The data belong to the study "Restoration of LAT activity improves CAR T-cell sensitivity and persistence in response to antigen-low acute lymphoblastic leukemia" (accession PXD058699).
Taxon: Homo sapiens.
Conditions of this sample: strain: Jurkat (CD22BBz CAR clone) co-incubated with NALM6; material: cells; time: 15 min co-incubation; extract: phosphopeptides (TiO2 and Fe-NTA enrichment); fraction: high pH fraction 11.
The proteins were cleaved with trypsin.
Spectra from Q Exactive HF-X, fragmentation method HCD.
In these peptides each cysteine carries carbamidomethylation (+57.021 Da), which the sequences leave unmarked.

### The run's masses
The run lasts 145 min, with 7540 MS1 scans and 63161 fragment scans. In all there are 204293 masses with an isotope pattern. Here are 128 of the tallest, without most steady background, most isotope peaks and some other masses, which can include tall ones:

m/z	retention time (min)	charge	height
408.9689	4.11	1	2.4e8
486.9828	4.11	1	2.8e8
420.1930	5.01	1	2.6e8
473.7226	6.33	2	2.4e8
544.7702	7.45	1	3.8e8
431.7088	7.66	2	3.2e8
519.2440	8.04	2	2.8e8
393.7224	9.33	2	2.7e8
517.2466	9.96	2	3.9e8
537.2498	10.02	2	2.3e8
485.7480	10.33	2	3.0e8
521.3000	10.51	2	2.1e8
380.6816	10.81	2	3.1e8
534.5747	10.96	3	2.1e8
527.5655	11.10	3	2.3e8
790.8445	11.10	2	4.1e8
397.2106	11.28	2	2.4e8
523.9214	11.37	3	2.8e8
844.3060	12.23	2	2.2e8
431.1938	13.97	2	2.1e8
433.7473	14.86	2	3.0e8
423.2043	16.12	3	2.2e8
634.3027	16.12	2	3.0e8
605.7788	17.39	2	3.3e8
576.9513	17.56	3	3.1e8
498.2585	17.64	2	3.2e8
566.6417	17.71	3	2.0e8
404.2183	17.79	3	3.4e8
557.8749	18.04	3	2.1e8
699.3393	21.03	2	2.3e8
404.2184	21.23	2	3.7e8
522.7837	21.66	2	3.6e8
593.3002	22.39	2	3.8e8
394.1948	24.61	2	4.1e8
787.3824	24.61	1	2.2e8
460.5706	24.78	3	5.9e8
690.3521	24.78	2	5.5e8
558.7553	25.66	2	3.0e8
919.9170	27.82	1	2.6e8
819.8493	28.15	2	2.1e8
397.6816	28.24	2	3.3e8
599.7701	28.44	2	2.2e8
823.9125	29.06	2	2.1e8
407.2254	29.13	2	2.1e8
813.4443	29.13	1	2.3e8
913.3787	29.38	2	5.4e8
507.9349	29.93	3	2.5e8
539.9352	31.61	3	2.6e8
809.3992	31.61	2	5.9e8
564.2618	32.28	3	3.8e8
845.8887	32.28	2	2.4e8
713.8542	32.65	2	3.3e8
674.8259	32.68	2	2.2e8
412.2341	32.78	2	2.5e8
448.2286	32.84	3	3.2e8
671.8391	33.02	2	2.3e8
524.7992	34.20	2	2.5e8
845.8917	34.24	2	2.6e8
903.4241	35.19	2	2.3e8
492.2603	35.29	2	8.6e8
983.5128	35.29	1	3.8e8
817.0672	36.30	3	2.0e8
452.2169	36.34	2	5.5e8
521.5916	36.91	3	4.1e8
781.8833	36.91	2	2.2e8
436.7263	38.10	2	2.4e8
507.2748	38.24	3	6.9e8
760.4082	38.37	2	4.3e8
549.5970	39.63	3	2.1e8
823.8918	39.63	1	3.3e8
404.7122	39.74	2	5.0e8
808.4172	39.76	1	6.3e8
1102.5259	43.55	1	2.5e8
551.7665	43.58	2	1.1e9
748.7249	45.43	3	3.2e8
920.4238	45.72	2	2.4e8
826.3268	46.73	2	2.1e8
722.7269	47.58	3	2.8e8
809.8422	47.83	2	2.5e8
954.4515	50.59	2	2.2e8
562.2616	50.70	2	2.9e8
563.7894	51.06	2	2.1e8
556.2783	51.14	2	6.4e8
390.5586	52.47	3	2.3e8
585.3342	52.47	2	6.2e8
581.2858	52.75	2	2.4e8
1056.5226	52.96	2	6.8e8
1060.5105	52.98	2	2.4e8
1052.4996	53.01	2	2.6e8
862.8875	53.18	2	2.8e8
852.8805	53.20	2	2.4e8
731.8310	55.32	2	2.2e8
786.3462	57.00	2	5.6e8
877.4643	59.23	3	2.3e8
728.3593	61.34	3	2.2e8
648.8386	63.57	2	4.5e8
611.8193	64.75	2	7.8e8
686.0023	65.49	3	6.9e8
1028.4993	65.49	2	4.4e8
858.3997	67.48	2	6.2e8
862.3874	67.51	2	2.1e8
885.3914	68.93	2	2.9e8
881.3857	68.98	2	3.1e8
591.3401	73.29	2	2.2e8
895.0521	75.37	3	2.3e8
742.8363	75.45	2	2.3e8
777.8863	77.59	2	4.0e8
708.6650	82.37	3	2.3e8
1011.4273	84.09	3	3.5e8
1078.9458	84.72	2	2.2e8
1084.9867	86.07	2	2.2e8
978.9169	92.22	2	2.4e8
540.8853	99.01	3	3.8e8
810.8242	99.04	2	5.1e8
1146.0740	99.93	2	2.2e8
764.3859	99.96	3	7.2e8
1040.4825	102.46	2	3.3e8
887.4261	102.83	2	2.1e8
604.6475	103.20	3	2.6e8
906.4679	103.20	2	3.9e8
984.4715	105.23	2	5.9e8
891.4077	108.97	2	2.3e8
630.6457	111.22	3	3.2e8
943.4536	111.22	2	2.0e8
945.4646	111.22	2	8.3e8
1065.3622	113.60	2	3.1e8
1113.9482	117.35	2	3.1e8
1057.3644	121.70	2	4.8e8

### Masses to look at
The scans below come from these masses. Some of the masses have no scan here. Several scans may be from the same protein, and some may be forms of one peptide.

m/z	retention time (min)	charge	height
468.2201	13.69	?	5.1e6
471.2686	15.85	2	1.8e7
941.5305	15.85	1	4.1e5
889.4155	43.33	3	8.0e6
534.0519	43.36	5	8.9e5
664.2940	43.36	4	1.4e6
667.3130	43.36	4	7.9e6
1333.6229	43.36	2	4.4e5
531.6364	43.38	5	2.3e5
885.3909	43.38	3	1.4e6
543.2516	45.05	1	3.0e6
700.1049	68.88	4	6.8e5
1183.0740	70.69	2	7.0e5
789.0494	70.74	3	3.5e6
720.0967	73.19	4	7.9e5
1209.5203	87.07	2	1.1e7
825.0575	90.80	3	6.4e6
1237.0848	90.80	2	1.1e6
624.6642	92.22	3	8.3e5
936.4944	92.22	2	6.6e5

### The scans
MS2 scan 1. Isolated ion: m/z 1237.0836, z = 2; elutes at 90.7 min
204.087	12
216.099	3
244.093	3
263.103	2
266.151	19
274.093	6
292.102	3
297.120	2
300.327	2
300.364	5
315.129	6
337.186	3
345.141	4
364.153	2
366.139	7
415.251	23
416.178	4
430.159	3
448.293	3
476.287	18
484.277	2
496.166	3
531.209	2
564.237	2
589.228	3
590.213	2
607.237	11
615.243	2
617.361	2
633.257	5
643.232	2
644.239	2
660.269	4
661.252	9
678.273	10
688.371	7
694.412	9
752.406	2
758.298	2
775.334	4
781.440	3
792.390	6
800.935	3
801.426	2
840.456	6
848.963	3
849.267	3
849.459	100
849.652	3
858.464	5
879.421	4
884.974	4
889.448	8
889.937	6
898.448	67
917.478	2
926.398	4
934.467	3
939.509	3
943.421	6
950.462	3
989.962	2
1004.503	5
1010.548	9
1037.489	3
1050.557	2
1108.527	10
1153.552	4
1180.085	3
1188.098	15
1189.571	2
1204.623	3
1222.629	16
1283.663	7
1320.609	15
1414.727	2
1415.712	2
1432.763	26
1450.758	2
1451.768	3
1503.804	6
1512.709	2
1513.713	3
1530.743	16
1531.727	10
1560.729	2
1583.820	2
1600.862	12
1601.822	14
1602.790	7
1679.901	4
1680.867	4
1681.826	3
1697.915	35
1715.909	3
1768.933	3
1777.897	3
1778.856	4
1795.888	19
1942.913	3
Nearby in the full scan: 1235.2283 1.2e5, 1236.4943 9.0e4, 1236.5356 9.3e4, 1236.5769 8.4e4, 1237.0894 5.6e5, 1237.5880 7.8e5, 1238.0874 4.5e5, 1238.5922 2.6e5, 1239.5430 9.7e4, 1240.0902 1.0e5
Annotation:
y3: 415.251
y6: 792.390
y7: 879.421
y8: 950.462
y9: 1037.489
y10: 1108.527
y12: 1320.609
y14: 1530.743
y17: 1795.888
y17(2+): 898.448
b2: 263.103
b3: 364.153
b5: 607.237
b6: 678.273
b7: 775.334
b9: 943.421
b11: 1153.552
y4-98: 484.277
y4-18: 564.237
y6-98: 694.412
y7-98: 781.440
y9-98: 939.509
y10-98: 1010.548
y12-98: 1222.629
y14-98: 1432.763
y14-17: 1513.713
y15-98: 1503.804
y15-98(2+): 752.406
y16-98: 1600.862
y16-98(2+): 800.935
y17-98: 1697.915
y17-98(2+): 849.459
y17-18(2+): 889.448
y17-17(2+): 889.937
y18-98: 1768.933
y18-98(2+): 884.974
b5-18: 589.228
b5-17: 590.213
b6-18: 660.269
b6-17: 661.252
b7-17: 758.298
b9-17: 926.398
precursor-98(2+): 1188.098
int TN: 216.099
int NE: 244.093
int APP: 266.151
int NEA-18: 297.120
int NEA: 315.129
int APPA: 337.186
int TNE: 345.141
int TNEA: 416.178
int PPAPL: 476.287
Likeliest peptide: DFTNEAPPAPLPDASASPLS(+79.97)PHR(+6.02)
Certainty: almost certain, 99%

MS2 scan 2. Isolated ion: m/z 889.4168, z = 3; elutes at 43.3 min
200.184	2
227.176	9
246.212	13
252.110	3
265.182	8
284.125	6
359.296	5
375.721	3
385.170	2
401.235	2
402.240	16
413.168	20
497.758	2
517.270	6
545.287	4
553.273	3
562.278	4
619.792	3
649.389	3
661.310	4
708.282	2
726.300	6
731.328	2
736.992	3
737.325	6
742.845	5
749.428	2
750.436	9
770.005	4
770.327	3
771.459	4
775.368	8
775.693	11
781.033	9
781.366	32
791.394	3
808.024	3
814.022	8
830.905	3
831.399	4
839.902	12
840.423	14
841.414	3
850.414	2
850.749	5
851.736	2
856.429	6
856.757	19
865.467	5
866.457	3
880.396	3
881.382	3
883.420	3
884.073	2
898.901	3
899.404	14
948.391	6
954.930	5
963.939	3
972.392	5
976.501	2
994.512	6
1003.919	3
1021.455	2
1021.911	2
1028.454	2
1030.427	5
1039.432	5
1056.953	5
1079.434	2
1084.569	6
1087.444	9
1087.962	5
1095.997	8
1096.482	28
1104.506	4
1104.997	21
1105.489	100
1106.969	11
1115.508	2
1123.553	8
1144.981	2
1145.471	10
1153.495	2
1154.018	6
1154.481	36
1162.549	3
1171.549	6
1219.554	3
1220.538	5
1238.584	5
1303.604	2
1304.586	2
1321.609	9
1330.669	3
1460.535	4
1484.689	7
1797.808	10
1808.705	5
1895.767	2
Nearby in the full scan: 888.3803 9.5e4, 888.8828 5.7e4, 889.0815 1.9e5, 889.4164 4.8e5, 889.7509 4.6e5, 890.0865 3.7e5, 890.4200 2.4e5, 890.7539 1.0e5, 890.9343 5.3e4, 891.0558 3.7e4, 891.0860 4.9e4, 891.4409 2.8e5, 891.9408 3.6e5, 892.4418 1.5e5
Annotation:
y2: 265.182
y3: 402.240
y4: 517.270
y5: 649.389
y6: 750.436
y6(2+): 375.721
y7: 865.467
y8: 994.512
y8(2+): 497.758
y9: 1123.553
y9(2+): 562.278
y10: 1238.584
y10(2+): 619.792
y15: 1895.767
y15(2+): 948.391
y19(2+): 1154.481
y20(2+): 1220.538
y20(3+): 814.022
b2: 227.176
b3: 359.296
b7: 771.459
b10: 1084.569
y8-18: 976.501
y9-18(2+): 553.273
y11-98: 1321.609
y11-98(2+): 661.310
y12-98: 1484.689
y12-98(2+): 742.845
y15-98: 1797.808
y15-98(2+): 899.404
y16-98(2+): 963.939
y16-18(2+): 1003.919
y17-98(2+): 1028.454
y18-98(2+): 1056.953
y19-98(2+): 1105.489
y19-18(2+): 1145.471
y20-98(2+): 1171.549
b12-98: 1330.669
precursor-98(3+): 856.757
precursor-18(3+): 883.420
int LK(+4.03): 246.212
int HN: 252.110
int PGE: 284.125
int PGEE: 413.168
Likeliest peptide: LLK(+4.03)PGEEPSEYT(+79.97)DEEDTK(+4.03)DHNK(+4.03)
Certainty: almost certain, 99%

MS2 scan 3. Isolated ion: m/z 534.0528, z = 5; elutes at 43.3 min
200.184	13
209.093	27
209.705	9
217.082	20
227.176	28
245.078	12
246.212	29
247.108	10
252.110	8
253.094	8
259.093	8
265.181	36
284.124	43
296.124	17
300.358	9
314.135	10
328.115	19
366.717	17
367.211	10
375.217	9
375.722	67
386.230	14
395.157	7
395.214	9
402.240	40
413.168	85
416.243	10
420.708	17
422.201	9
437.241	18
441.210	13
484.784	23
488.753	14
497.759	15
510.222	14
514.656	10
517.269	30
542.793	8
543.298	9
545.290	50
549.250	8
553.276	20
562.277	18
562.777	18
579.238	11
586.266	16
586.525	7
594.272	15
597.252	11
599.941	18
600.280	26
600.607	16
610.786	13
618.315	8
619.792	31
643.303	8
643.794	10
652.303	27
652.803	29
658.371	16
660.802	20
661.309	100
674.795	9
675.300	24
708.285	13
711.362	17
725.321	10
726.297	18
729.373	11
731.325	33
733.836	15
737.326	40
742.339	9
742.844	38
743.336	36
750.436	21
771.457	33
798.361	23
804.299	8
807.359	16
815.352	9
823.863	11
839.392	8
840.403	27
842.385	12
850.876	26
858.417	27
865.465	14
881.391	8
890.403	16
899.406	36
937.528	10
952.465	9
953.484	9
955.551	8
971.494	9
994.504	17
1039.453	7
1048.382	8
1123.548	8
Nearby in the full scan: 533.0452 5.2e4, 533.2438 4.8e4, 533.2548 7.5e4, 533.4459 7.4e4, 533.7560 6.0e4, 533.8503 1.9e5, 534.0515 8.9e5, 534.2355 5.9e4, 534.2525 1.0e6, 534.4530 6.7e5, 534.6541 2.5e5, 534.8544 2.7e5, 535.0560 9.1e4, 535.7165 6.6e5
Same neutral mass as scan 2, in a different charge state and at about the same time. Recurring here: scan 2's y6, y6(2+), y7, y8, y8(2+), y9, y9(2+) and y10(2+).
Annotation:
y2: 265.181
y3: 402.240
y4: 517.269
y6: 750.436
y6(2+): 375.722
y7: 865.465
y8: 994.504
y8(2+): 497.759
y9: 1123.548
y9(2+): 562.277
y10(2+): 619.792
b2: 227.176
b7: 771.457
b7(2+): 386.230
b9: 955.551
b10(2+): 542.793
y6-18(2+): 366.717
y6-17(2+): 367.211
y8-18(2+): 488.753
y9-18(2+): 553.276
y10-18(2+): 610.786
y11-98(2+): 661.309
y12-98(2+): 742.844
y13-98(2+): 807.359
y14-98(2+): 850.876
y15-98(2+): 899.406
b9-18: 937.528
int PGE: 284.124
int EPS-18: 296.124
int EPS: 314.135
int PGEE: 413.168
int K(+4.03)PGE: 416.243
int PGEEP: 510.222
int PGEEPS: 597.252
b10(2+) 13C: 543.298
y9(2+) 13C: 562.777
Likeliest peptide: LLK(+4.03)PGEEPSEYT(+79.97)DEEDTK(+4.03)DHNK(+4.03)
Certainty: almost certain, 99%

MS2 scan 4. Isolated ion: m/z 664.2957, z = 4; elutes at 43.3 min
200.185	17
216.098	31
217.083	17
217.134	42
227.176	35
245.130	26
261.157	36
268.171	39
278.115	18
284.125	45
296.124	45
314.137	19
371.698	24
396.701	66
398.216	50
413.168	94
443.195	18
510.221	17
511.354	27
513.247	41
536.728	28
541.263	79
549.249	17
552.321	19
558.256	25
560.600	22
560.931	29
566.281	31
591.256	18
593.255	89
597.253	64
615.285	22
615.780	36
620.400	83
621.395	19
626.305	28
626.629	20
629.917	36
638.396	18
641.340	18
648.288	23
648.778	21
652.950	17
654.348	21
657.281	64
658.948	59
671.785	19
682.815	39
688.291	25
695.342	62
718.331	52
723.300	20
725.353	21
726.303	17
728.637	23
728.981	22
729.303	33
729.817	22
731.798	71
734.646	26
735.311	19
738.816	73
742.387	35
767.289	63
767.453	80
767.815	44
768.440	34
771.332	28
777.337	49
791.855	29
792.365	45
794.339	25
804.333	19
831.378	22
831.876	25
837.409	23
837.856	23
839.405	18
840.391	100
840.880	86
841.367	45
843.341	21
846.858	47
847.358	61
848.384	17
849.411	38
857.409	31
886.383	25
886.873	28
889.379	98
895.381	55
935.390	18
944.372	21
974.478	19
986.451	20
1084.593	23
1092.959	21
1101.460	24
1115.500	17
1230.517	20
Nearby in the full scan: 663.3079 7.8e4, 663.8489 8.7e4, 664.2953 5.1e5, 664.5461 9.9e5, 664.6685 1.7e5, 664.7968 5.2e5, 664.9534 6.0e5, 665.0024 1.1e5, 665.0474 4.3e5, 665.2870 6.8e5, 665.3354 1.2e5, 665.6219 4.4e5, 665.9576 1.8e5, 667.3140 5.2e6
Annotation:
y2: 261.157
y3: 398.216
y4: 513.247
y5: 641.340
y6: 742.387
y6(2+): 371.698
y7: 857.409
y8: 986.451
y9: 1115.500
y9(2+): 558.256
y10: 1230.517
y15(2+): 944.372
y15(3+): 629.917
b2: 227.176
b6: 638.396
y6-17: 725.353
y7-18: 839.405
y7-17: 840.391
y9-18(2+): 549.249
y11-98(2+): 657.281
y12-98(2+): 738.816
y14-98(2+): 846.858
y15-98(2+): 895.381
y19-98(2+): 1101.460
int PGE: 284.125
int EPS-18: 296.124
int EPS: 314.137
int PGEE: 413.168
int PGEEP: 510.221
int PGEEPS: 597.253
y14-98(2+) 13C: 847.358
Likeliest peptide: LLKPGEEPSEYT(+79.97)DEEDTKDHNK
Certainty: highly likely, 95%

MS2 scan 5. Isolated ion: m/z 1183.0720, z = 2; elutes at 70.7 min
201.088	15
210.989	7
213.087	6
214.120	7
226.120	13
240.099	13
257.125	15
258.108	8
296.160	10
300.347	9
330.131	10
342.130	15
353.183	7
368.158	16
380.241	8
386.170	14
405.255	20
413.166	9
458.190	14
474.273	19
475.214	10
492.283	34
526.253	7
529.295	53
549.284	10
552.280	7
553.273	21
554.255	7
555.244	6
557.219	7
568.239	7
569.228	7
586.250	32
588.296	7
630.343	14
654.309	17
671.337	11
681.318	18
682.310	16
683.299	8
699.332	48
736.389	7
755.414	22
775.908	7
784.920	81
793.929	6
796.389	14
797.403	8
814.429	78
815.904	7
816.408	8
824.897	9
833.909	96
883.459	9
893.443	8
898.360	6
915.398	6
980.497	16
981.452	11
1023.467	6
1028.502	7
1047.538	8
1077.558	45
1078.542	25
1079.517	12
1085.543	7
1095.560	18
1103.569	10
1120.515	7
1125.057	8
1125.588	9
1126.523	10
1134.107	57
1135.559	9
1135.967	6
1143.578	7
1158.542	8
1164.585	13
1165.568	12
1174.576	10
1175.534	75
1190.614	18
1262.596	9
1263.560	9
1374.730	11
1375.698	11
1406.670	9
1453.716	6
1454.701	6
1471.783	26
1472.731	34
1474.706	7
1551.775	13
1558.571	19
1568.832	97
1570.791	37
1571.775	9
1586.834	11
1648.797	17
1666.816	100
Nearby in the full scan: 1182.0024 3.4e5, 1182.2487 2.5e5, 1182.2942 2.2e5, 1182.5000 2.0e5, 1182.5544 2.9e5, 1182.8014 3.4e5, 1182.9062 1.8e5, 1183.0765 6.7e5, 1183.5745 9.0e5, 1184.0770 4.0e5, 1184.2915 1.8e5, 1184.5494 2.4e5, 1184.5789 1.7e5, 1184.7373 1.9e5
Annotation:
y4: 529.295
y5: 630.343
y7: 814.429
y10: 1175.534
y15: 1666.816
y15(2+): 833.909
b2: 201.088
b3: 330.131
b4: 458.190
b5: 586.250
b6: 699.332
b7: 796.389
b8: 893.443
b10: 1103.569
b11: 1190.614
y7-17: 797.403
y8-98: 883.459
y9-98: 980.497
y10-98: 1077.558
y11-98: 1164.585
y13-98: 1374.730
y13-18: 1454.701
y14-98: 1471.783
y14-98(2+): 736.389
y15-98: 1568.832
y15-18: 1648.797
y15-98(2+): 784.920
y15-18(2+): 824.897
b5-18: 568.239
b5-17: 569.228
b6-18: 681.318
b6-17: 682.310
a6: 671.337
int EQ-18: 240.099
int QQ: 257.125
int EQ: 258.108
int EQQ-18: 368.158
int EQQ: 386.170
int PPPLS: 492.283
Likeliest peptide: AEEQQLPPPLSPPS(+79.97)PSTPNHR(+6.02)
Certainty: almost certain, 99%

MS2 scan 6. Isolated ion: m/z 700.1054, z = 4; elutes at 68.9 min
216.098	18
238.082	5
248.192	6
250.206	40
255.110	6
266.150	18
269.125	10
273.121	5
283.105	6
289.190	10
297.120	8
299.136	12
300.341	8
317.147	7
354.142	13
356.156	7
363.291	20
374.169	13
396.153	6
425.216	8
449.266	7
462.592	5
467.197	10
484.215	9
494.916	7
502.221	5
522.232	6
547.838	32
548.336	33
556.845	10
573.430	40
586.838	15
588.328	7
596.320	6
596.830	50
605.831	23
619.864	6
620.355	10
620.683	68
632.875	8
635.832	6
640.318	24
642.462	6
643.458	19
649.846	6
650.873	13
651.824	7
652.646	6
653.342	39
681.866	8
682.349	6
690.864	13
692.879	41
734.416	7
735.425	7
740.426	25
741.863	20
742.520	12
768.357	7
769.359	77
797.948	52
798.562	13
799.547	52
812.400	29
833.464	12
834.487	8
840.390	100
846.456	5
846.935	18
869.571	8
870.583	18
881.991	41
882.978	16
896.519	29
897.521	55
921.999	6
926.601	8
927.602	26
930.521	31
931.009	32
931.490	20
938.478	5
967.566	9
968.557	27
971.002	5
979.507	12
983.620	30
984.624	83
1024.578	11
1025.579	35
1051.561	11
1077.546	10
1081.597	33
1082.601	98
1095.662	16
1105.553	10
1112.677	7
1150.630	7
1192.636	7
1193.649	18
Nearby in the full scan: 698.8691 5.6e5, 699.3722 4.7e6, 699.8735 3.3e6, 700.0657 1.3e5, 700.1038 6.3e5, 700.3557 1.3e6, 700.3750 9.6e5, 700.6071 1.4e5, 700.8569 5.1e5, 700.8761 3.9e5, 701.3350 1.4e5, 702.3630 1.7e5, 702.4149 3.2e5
Annotation:
y4(2+): 289.190
y11(2+): 635.832
y13(2+): 741.863
y13(3+): 494.916
y15(2+): 846.935
y18(2+): 979.507
y18(3+): 653.342
b3: 425.216
b5: 640.318
b6: 769.359
b7: 840.390
b10: 1105.553
y11-98(2+): 586.838
y13-98(2+): 692.879
y15-98(2+): 797.948
y16-98(2+): 833.464
y17-98(2+): 881.991
y18-98(2+): 930.521
y18-17(2+): 971.002
a7: 812.400
a10: 1077.546
int APP: 266.150
Likeliest peptide: R(+6.02)DFTNEAPPAPLPDASAS(+79.97)PLSPHR(+6.02)R(+6.02)
Certainty: about even, 50%
Other possibilities: R(+6.02)DFTNEAPPAPLPDASASPLS(+79.97)PHR(+6.02)R(+6.02), less likely, 25%; R(+6.02)DFTNEAPPAPLPDAS(+79.97)ASPLSPHR(+6.02)R(+6.02), less likely, 15%

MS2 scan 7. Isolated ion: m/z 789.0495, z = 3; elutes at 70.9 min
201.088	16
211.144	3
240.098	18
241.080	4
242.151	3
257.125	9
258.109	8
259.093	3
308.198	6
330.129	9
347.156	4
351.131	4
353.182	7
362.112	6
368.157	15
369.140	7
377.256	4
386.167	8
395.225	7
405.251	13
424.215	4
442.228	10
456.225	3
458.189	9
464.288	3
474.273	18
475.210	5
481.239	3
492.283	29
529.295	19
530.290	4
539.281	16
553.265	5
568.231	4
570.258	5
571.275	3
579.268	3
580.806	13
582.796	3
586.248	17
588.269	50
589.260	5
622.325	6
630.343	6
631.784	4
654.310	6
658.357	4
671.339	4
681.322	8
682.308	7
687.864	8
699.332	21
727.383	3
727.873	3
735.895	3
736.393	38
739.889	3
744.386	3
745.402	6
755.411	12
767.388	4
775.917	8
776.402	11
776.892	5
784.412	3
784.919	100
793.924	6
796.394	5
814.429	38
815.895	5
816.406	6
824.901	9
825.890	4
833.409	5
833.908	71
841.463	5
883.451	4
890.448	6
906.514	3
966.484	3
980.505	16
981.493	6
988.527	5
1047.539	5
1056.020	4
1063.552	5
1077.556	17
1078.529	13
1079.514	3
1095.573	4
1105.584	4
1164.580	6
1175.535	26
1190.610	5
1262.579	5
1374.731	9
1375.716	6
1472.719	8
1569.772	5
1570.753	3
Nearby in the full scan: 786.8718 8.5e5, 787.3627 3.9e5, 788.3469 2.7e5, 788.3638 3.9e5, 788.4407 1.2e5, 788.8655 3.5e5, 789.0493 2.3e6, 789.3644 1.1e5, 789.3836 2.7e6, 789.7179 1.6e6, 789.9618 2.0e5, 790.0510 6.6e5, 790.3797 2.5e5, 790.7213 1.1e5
The same neutral mass as scan 5, at another charge and at about the same time. Shared peaks include that scan's b5, b6, b11, y4, y5, y7, y10 and y15(2+).
Annotation:
y4: 529.295
y5: 630.343
y7: 814.429
y10: 1175.535
y10(2+): 588.269
y11(2+): 631.784
y15(2+): 833.908
y16(2+): 890.448
b2: 201.088
b3: 330.129
b4: 458.189
b5: 586.248
b6: 699.332
b11: 1190.610
y8-98: 883.451
y8-98(2+): 442.228
y9-98: 980.505
y10-98: 1077.556
y10-98(2+): 539.281
y10-18(2+): 579.268
y11-98: 1164.580
y11-98(2+): 582.796
y13-98: 1374.731
y13-98(2+): 687.864
y14-98(2+): 736.393
y15-98(2+): 784.919
y15-18(2+): 824.901
y16-98(2+): 841.463
b6-18: 681.322
b6-17: 682.308
a6: 671.339
int LP: 211.144
int EQ-18: 240.098
int QL: 242.151
int QQ: 257.125
int EQ: 258.109
int EE: 259.093
int LPP: 308.198
int PPS(+79.97): 362.112
int EQQ-18: 368.157
int EQQ: 386.167
int LPPP: 405.251
int PPPLS: 492.283
Likeliest peptide: AEEQQLPPPLSPPS(+79.97)PSTPNHR(+6.02)
Certainty: almost certain, 99%

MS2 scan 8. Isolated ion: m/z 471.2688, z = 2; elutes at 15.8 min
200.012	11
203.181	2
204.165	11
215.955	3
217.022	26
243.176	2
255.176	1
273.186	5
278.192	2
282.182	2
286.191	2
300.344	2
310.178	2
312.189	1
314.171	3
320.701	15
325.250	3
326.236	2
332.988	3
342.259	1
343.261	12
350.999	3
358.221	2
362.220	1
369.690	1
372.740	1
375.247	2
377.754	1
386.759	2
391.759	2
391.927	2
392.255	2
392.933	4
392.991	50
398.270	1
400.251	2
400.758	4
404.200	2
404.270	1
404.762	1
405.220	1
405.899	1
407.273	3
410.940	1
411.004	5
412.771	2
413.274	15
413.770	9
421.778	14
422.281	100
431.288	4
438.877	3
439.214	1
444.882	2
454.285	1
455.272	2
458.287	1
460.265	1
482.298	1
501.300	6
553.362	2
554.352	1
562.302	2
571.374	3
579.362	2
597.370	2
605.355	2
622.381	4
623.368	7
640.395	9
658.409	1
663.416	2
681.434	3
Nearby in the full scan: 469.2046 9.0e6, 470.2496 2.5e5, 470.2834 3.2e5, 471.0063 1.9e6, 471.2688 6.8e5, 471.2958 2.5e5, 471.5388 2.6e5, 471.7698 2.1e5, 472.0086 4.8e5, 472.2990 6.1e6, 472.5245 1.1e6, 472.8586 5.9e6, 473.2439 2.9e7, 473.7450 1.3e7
Annotation:
y2: 343.261
y3: 458.287
y4: 571.374
y4(2+): 286.191
y5(2+): 369.690
b2: 204.165
y2-18: 325.250
y2-17: 326.236
y4-18: 553.362
y4-17: 554.352
y5-98: 640.395
y5-98(2+): 320.701
y6-98(2+): 386.759
b3-98: 273.186
b5-98: 501.300
b6-98: 663.416
precursor-98(2+): 422.281
Likeliest peptide: AK(+4.03)S(+79.97)LDR(+6.02)R(+6.02)
Certainty: almost certain, 99%

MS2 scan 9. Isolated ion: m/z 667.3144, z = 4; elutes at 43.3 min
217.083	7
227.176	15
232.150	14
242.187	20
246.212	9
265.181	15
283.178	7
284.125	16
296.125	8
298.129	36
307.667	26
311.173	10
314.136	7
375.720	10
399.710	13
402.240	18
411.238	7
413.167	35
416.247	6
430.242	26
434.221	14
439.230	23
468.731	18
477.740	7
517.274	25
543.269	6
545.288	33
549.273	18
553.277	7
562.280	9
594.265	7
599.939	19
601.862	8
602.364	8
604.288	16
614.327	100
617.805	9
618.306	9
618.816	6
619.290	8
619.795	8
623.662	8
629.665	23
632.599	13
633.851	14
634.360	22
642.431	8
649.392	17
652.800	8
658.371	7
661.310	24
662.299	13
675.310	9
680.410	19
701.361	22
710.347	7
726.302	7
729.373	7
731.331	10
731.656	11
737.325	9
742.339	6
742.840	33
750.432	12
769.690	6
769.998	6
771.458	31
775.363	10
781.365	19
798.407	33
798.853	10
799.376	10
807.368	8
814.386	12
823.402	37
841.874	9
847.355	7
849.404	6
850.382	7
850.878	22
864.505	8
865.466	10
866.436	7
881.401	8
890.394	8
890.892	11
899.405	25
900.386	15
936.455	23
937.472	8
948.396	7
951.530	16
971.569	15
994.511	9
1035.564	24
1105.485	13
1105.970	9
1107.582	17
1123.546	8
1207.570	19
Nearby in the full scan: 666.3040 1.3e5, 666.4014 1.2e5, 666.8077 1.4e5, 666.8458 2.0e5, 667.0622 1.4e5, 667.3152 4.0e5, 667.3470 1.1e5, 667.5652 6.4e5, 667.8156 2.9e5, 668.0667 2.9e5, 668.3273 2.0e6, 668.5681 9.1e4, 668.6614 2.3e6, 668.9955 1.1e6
The same neutral mass as scan 2, at another charge and at about the same time. Shared peaks include that scan's y6, y6(2+), y7, y8, y9, y9(2+), y10(2+) and y15(2+).
Annotation:
y2: 265.181
y3: 402.240
y4: 517.274
y5: 649.392
y6: 750.432
y6(2+): 375.720
y7: 865.466
y8: 994.511
y9: 1123.546
y9(2+): 562.280
y10(2+): 619.795
y15(2+): 948.396
y15(3+): 632.599
y19(3+): 769.998
b2: 227.176
b7: 771.458
y9-18(2+): 553.277
y11-98(2+): 661.310
y12-98(2+): 742.840
y13-98(2+): 807.368
y13-18(2+): 847.355
y14-98(2+): 850.878
y15-98(2+): 899.405
y19-98(2+): 1105.485
int PGE: 284.125
int EPS-18: 296.125
int EPS: 314.136
int PGEE: 413.167
int K(+4.03)PGE: 416.247
Likeliest peptide: LLK(+4.03)PGEEPSEYT(+79.97)DEEDTK(+4.03)DHNK(+4.03)
Certainty: almost certain, 98%

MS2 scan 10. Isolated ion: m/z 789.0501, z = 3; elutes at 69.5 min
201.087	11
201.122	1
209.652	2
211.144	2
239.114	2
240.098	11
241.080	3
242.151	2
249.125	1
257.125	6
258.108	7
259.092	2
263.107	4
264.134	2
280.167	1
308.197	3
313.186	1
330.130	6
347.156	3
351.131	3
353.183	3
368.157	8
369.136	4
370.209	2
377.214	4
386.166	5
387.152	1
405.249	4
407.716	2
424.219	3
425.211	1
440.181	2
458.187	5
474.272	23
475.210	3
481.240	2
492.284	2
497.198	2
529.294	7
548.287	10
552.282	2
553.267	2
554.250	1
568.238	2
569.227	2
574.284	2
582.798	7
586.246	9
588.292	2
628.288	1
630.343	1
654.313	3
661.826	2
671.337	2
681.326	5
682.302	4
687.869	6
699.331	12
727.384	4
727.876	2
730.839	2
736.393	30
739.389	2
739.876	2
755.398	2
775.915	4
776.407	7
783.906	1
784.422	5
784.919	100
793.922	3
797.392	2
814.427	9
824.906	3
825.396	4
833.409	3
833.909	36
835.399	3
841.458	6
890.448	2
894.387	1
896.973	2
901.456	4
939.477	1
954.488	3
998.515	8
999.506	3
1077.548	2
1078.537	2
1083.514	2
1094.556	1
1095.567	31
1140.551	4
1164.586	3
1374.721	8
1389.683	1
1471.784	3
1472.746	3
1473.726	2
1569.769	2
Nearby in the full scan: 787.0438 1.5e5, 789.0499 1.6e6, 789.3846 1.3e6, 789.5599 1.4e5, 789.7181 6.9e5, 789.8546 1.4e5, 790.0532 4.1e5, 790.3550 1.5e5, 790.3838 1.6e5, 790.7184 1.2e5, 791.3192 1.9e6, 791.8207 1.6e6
Same neutral mass as scan 5, at another charge. A modification may sit on another residue here, which would move the fragments between the two sites. The peaks in common include that scan's b3, b4, b5, b6, y4, y5, y7 and y15(2+).
Annotation:
y4: 529.294
y5: 630.343
y7: 814.427
y7(2+): 407.716
y8: 901.456
y9: 998.515
y10: 1095.567
y10(2+): 548.287
y14: 1569.769
y15(2+): 833.909
y16(2+): 890.448
y17(2+): 954.488
b2: 201.087
b3: 330.130
b4: 458.187
b5: 586.246
b6: 699.331
y7-17: 797.392
y10-18: 1077.548
y10-17: 1078.537
y11-98: 1164.586
y11-98(2+): 582.798
y13-98: 1374.721
y13-98(2+): 687.869
y14-98: 1471.784
y14-98(2+): 736.393
y15-98(2+): 784.919
y15-18(2+): 824.906
y15-17(2+): 825.396
y16-98(2+): 841.458
b4-18: 440.181
b5-18: 568.238
b5-17: 569.227
b6-18: 681.326
b6-17: 682.302
a6: 671.337
int LP: 211.144
int EQ-18: 240.098
int QL: 242.151
int QQ: 257.125
int EQ: 258.108
int EE: 259.092
int LPP: 308.197
int EQQ-18: 368.157
int QQL: 370.209
int EQQ: 386.166
int EEQ: 387.152
int LPPP: 405.249
Likeliest peptide: AEEQQLPPPLS(+79.97)PPSPSTPNHR(+6.02)
Certainty: almost certain, 99%

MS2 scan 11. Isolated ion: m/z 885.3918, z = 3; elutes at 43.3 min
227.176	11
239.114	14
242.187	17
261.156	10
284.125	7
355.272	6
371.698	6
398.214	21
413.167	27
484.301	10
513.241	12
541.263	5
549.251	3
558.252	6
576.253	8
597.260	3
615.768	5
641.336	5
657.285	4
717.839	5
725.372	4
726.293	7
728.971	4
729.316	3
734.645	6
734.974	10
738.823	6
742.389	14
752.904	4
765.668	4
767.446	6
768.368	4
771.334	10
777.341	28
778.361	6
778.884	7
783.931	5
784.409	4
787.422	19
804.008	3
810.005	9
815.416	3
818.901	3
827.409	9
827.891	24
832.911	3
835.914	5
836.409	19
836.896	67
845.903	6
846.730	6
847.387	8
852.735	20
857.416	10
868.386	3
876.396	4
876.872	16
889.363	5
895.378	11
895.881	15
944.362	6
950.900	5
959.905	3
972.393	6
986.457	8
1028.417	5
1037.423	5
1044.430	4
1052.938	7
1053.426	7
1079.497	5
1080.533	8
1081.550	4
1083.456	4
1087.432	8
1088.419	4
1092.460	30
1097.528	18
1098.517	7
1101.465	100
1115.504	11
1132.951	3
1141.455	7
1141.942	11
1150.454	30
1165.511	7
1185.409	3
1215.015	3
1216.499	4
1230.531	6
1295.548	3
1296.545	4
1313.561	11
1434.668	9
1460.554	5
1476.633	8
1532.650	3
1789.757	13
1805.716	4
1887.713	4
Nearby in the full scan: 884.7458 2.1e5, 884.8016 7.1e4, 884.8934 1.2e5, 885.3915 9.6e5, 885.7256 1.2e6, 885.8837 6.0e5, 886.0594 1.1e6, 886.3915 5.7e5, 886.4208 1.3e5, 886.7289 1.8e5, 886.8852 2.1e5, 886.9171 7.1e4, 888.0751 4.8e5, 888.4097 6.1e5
The same neutral mass as scan 4, in a different charge state and at about the same time. Shared peaks include that scan's y6, y6(2+), y7, y8, y9, y9(2+), y10 and y15(2+).
Annotation:
y2: 261.156
y3: 398.214
y4: 513.241
y5: 641.336
y6: 742.389
y6(2+): 371.698
y7: 857.416
y8: 986.457
y9: 1115.504
y9(2+): 558.252
y10: 1230.531
y10(2+): 615.768
y15: 1887.713
y15(2+): 944.362
y19(2+): 1150.454
y20(3+): 810.005
b2: 227.176
b3: 355.272
y9-18(2+): 549.251
y11-98: 1313.561
y11-98(2+): 657.285
y12-98: 1476.633
y12-98(2+): 738.823
y15-98: 1789.757
y15-98(2+): 895.378
y16-98(2+): 959.905
y18-98(2+): 1052.938
y19-98(2+): 1101.465
y19-18(2+): 1141.455
y19-17(2+): 1141.942
y20-98(2+): 1165.511
precursor-98(3+): 852.735
int PGE: 284.125
int PGEE: 413.167
y15-98(2+) 13C: 895.881
Likeliest peptide: LLKPGEEPSEYT(+79.97)DEEDTKDHNK
Certainty: almost certain, 99%

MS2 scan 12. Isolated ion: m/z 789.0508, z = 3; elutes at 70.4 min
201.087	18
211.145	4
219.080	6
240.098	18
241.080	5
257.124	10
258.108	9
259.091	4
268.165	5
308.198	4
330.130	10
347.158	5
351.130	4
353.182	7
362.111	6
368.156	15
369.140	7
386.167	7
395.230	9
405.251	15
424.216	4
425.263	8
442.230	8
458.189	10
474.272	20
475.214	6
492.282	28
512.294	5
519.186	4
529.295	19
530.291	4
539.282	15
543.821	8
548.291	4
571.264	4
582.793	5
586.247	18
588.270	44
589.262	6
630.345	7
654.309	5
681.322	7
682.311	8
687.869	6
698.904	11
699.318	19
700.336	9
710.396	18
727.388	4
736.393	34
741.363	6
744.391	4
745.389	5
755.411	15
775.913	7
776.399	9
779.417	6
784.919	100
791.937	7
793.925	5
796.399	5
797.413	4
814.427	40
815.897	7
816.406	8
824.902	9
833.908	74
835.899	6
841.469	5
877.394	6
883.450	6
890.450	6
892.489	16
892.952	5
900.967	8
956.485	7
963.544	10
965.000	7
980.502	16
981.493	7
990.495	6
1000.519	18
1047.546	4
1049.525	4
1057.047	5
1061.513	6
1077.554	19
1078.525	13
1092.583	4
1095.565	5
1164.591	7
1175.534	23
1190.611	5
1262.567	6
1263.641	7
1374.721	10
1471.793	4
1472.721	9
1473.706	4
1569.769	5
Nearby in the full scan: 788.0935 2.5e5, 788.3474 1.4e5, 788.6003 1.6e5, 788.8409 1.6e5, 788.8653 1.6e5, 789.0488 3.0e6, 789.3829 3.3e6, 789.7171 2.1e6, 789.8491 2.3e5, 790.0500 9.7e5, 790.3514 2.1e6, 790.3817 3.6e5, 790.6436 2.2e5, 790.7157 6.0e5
Same neutral mass as scan 5, at another charge and at about the same time. Shared peaks include scan 5's b4, b5, b11, y4, y5, y7, y10 and y15(2+).
Annotation:
y4: 529.295
y5: 630.345
y7: 814.427
y10: 1175.534
y10(2+): 588.270
y11: 1262.567
y14: 1569.769
y15(2+): 833.908
y16(2+): 890.450
b2: 201.087
b3: 330.130
b4: 458.189
b5: 586.247
b9: 990.495
b11: 1190.611
y8-98: 883.450
y8-98(2+): 442.230
y9-98: 980.502
y10-98: 1077.554
y10-98(2+): 539.282
y11-98: 1164.591
y11-98(2+): 582.793
y13-98: 1374.721
y13-98(2+): 687.869
y14-98(2+): 736.393
y15-98(2+): 784.919
y15-18(2+): 824.902
y16-98(2+): 841.469
b6-18: 681.322
b6-17: 682.311
int LP: 211.145
int EQ-18: 240.098
int QQ: 257.124
int EQ: 258.108
int EE: 259.091
int LPP: 308.198
int PPS(+79.97): 362.111
int EQQ-18: 368.156
int EQQ: 386.167
int PPLS: 395.230
int LPPP: 405.251
int PPPLS: 492.282
Likeliest peptide: AEEQQLPPPLSPPS(+79.97)PSTPNHR(+6.02)
Certainty: almost certain, 99%

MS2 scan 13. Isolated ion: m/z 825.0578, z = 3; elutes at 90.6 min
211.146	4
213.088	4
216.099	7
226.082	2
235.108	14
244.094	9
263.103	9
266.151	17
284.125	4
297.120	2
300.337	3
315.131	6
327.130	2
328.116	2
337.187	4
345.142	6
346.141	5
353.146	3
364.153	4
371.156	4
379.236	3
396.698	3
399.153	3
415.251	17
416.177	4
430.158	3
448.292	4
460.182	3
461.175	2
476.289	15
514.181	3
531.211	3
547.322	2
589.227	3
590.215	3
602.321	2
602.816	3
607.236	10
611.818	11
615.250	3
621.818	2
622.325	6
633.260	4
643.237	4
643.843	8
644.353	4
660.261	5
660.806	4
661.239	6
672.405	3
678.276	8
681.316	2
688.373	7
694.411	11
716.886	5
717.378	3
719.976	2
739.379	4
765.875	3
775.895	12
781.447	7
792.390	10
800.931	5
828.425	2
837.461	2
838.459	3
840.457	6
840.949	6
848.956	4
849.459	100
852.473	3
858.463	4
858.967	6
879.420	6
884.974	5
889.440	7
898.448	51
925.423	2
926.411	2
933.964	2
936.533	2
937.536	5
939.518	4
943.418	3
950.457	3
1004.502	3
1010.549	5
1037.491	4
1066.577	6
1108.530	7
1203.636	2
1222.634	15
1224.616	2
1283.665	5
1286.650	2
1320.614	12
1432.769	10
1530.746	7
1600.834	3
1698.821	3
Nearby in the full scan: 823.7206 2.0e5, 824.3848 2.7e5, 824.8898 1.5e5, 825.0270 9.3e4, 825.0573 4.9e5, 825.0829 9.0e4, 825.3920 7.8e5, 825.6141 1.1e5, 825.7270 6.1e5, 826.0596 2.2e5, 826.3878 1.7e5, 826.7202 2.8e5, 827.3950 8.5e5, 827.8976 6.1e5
Same neutral mass as scan 1, at another charge and at about the same time. Recurring here: that scan's y6, y7, y8, y9, y10, y12, y14 and y17(2+).
Annotation:
y3: 415.251
y6: 792.390
y6(2+): 396.698
y7: 879.420
y8: 950.457
y9: 1037.491
y10: 1108.530
y12: 1320.614
y12(2+): 660.806
y14: 1530.746
y14(2+): 765.875
y16: 1698.821
y17(2+): 898.448
y18(2+): 933.964
b2: 263.103
b3: 364.153
b5: 607.236
b6: 678.276
b9: 943.418
y6-98: 694.411
y7-98: 781.447
y8-98: 852.473
y9-98: 939.518
y10-98: 1010.549
y12-98: 1222.634
y12-98(2+): 611.818
y14-98: 1432.769
y14-98(2+): 716.886
y16-98(2+): 800.931
y17-98(2+): 849.459
y17-18(2+): 889.440
y18-98(2+): 884.974
b3-18: 346.141
b4-18: 460.182
b5-18: 589.227
b5-17: 590.215
b6-18: 660.261
a2: 235.108
int PL: 211.146
int PD: 213.088
int TN: 216.099
int NE-18: 226.082
int NE: 244.094
int APP: 266.151
int PDA: 284.125
int NEA-18: 297.120
int NEA: 315.131
int TNE-18: 327.130
int APPA: 337.187
int TNE: 345.142
int PDAS: 371.156
int PAPL: 379.236
int TNEA: 416.177
int PPAPL: 476.289
Likeliest peptide: DFTNEAPPAPLPDASASPLS(+79.97)PHR(+6.02)
Certainty: almost certain, 99%

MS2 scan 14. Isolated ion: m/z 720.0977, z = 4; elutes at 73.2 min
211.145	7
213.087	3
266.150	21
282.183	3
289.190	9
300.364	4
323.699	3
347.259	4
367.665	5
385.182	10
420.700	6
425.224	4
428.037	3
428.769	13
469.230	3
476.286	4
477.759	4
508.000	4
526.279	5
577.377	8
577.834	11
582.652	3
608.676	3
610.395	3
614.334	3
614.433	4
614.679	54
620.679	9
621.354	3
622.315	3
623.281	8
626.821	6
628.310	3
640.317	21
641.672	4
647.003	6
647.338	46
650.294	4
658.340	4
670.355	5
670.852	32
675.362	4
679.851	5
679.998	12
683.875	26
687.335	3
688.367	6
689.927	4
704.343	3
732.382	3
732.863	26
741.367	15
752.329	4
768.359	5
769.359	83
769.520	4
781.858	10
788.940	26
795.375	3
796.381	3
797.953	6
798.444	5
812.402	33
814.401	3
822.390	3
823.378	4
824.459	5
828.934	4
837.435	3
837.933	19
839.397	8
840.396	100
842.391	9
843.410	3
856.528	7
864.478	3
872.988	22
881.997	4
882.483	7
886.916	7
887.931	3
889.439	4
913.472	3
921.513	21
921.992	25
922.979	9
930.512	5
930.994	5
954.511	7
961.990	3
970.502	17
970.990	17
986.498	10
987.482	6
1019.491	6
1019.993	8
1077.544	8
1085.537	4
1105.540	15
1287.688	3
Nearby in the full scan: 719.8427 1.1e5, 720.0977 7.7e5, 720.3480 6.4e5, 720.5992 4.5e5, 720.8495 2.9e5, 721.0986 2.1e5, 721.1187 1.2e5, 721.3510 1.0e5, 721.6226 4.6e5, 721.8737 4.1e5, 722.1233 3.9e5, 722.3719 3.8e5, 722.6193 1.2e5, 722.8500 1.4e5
Annotation:
y4: 577.377
y4(2+): 289.190
y7: 954.511
y7(2+): 477.759
y13(2+): 781.858
y15(2+): 886.916
y18(2+): 1019.491
y18(3+): 679.998
b3: 425.224
b4: 526.279
b5: 640.317
b6: 769.359
b6(2+): 385.182
b7: 840.396
b7(2+): 420.700
b8(2+): 469.230
b10: 1105.540
b12(2+): 658.340
b16(2+): 843.410
y5-98(2+): 323.699
y7-98: 856.528
y7-98(2+): 428.769
y11-98(2+): 626.821
y13-98(2+): 732.863
y15-98(2+): 837.933
y18-98(2+): 970.502
b5-17: 623.281
b6-17: 752.329
b7-18: 822.390
b7-17: 823.378
a6: 741.367
a7: 812.402
a10: 1077.544
int PL: 211.145
int PD: 213.087
int APP: 266.150
int APL: 282.183
int PPAPL: 476.286
y18(2+) 13C: 1019.993
Likeliest peptide: R(+6.02)DFTNEAPPAPLPDASAS(+79.97)PLS(+79.97)PHR(+6.02)R(+6.02)
Certainty: more likely than not, 80%
Other possibilities: R(+6.02)DFTNEAPPAPLPDAS(+79.97)ASPLS(+79.97)PHR(+6.02)R(+6.02), less likely, 15%

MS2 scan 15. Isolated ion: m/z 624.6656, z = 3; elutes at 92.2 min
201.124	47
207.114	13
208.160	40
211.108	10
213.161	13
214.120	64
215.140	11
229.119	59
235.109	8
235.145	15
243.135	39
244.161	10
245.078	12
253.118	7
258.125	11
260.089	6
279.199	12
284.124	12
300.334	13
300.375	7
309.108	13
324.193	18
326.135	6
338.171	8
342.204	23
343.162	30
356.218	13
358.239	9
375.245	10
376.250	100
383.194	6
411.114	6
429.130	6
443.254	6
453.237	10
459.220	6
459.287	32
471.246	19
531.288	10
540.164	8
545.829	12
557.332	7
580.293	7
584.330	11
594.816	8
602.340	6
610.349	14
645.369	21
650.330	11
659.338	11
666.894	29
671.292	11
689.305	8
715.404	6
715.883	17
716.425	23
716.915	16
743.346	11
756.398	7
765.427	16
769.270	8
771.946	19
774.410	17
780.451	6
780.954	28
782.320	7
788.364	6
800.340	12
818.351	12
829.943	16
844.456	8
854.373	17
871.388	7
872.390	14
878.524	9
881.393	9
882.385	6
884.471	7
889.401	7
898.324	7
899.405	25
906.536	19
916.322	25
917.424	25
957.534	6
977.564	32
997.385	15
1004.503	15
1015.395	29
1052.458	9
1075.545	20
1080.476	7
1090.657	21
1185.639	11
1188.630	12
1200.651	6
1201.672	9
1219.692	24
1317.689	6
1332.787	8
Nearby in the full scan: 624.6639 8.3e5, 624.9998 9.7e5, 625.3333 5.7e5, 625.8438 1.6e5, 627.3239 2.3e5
Annotation:
y2: 208.160
y3: 279.199
y4: 376.250
y6: 743.346
y7: 872.390
y8: 1004.503
y9: 1075.545
y10: 1188.630
y10(2+): 594.816
y11: 1317.689
y11(2+): 659.338
y12(2+): 715.883
y13(2+): 765.427
y14(2+): 829.943
b2: 214.120
b3: 343.162
y4-18: 358.239
y5-98: 459.287
y6-98: 645.369
y7-98: 774.410
y7-18: 854.373
y8-98: 906.536
y9-98: 977.564
y10-98: 1090.657
y10-98(2+): 545.829
y11-98: 1219.692
y11-98(2+): 610.349
y11-18(2+): 650.330
y12-98: 1332.787
y12-98(2+): 666.894
y13-98(2+): 716.425
y14-98(2+): 780.954
b3-17: 326.135
int VE-28: 201.124
int VE-18: 211.108
int VI: 213.161
int IE-28: 215.140
int VE: 229.119
int IE: 243.135
int EVI-18: 324.193
int EVI: 342.204
int IEL: 356.218
int EVIE: 471.246
Likeliest peptide: NVEVIELAK(+4.03)EWT(+79.97)PAGK(+4.03)
Certainty: almost certain, 99%

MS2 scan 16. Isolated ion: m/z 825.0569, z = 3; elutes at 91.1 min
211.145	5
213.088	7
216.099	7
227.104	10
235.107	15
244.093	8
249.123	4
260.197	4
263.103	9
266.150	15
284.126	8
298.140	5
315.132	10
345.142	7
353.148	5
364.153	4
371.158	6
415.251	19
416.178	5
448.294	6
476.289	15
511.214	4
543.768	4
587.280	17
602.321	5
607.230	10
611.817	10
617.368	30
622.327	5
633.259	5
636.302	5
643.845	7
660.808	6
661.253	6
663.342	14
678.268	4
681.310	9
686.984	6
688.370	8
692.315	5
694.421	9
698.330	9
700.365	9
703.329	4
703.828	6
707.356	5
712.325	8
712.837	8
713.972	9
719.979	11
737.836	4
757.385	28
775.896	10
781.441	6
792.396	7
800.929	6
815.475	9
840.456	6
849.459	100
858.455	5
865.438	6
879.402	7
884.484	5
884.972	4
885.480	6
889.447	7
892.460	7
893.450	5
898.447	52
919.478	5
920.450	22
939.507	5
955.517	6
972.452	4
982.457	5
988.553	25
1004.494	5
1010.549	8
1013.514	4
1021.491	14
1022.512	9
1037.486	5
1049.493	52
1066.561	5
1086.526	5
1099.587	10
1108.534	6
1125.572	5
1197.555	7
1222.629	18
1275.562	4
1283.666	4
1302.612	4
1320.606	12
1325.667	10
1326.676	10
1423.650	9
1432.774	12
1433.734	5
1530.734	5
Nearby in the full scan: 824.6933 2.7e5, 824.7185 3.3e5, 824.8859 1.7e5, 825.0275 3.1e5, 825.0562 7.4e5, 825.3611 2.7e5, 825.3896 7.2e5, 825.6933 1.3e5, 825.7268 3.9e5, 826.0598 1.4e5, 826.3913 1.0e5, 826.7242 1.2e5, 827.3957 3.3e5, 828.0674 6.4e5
The same precursor as scan 13 and at about the same time. Shared peaks include that scan's y6, y7, y9, y10, y12, y12(2+), y14 and y17(2+).
Annotation:
y3: 415.251
y6: 792.396
y7: 879.402
y9: 1037.486
y10: 1108.534
y12: 1320.606
y12(2+): 660.808
y14: 1530.734
y17(2+): 898.447
b2: 263.103
b3: 364.153
b5: 607.230
b6: 678.268
y6-98: 694.421
y7-98: 781.441
y9-98: 939.507
y10-98: 1010.549
y11-98: 1125.572
y12-98: 1222.629
y12-18: 1302.612
y12-98(2+): 611.817
y14-98: 1432.774
y16-98(2+): 800.929
y17-98(2+): 849.459
y17-18(2+): 889.447
y18-98(2+): 884.972
b6-17: 661.253
a2: 235.107
int APP: 266.150
int PDA: 284.126
int EAP: 298.140
int NEA: 315.132
int TNE: 345.142
int PDAS: 371.158
int TNEA: 416.178
int PPAPL: 476.289
y18-98(2+) 13C: 885.480
Likeliest peptide: DFTNEAPPAPLPDASASPLS(+79.97)PHR(+6.02)
Certainty: highly likely, 90%
Other possibilities: DFTNEAPPAPLPDASAS(+79.97)PLSPHR(+6.02), less likely, 10%

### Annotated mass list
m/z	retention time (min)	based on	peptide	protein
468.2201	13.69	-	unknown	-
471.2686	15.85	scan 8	AK(+4.03)S(+79.97)LDR(+6.02)R(+6.02)	MPRIP
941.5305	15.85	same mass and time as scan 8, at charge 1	AK(+4.03)S(+79.97)LDR(+6.02)R(+6.02)	MPRIP
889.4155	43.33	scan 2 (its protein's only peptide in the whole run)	LLK(+4.03)PGEEPSEYT(+79.97)DEEDTK(+4.03)DHNK(+4.03)	PGRMC2 (rests on one peptide)
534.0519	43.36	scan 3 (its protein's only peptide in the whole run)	LLK(+4.03)PGEEPSEYT(+79.97)DEEDTK(+4.03)DHNK(+4.03)	PGRMC2 (rests on one peptide)
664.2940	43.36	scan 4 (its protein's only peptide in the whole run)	LLKPGEEPSEYT(+79.97)DEEDTKDHNK	PGRMC2 (rests on one peptide)
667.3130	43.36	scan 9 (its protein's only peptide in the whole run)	LLK(+4.03)PGEEPSEYT(+79.97)DEEDTK(+4.03)DHNK(+4.03)	PGRMC2 (rests on one peptide)
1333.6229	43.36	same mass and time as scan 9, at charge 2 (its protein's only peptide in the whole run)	LLK(+4.03)PGEEPSEYT(+79.97)DEEDTK(+4.03)DHNK(+4.03)	PGRMC2 (rests on one peptide)
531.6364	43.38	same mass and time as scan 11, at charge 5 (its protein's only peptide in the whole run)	LLKPGEEPSEYT(+79.97)DEEDTKDHNK	PGRMC2 (rests on one peptide)
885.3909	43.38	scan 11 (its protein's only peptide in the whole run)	LLKPGEEPSEYT(+79.97)DEEDTKDHNK	PGRMC2 (rests on one peptide)
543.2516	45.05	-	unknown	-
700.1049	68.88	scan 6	R(+6.02)DFTNEAPPAPLPDASAS(+79.97)PLSPHR(+6.02)R(+6.02) (site uncertain)	MPRIP
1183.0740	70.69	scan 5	AEEQQLPPPLSPPS(+79.97)PSTPNHR(+6.02)	MPRIP
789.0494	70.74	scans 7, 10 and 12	AEEQQLPPPLS(+79.97)PPSPSTPNHR(+6.02)	MPRIP
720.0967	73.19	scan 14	R(+6.02)DFTNEAPPAPLPDASAS(+79.97)PLS(+79.97)PHR(+6.02)R(+6.02) (site uncertain)	MPRIP
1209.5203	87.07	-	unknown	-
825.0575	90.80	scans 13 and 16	DFTNEAPPAPLPDASASPLS(+79.97)PHR(+6.02)	MPRIP
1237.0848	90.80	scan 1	DFTNEAPPAPLPDASASPLS(+79.97)PHR(+6.02)	MPRIP
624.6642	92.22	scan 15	NVEVIELAK(+4.03)EWT(+79.97)PAGK(+4.03)	AP3B1
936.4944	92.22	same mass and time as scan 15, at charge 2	NVEVIELAK(+4.03)EWT(+79.97)PAGK(+4.03)	AP3B1

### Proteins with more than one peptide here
- Scans 1, 5, 6, 7, 8, 10, 12, 13, 14 and 16: 4 peptides of Myosin phosphatase Rho-interacting protein (MPRIP, Q6WCQ1). These scans cover residues 279-299 and 345-376 of its 1025 residues.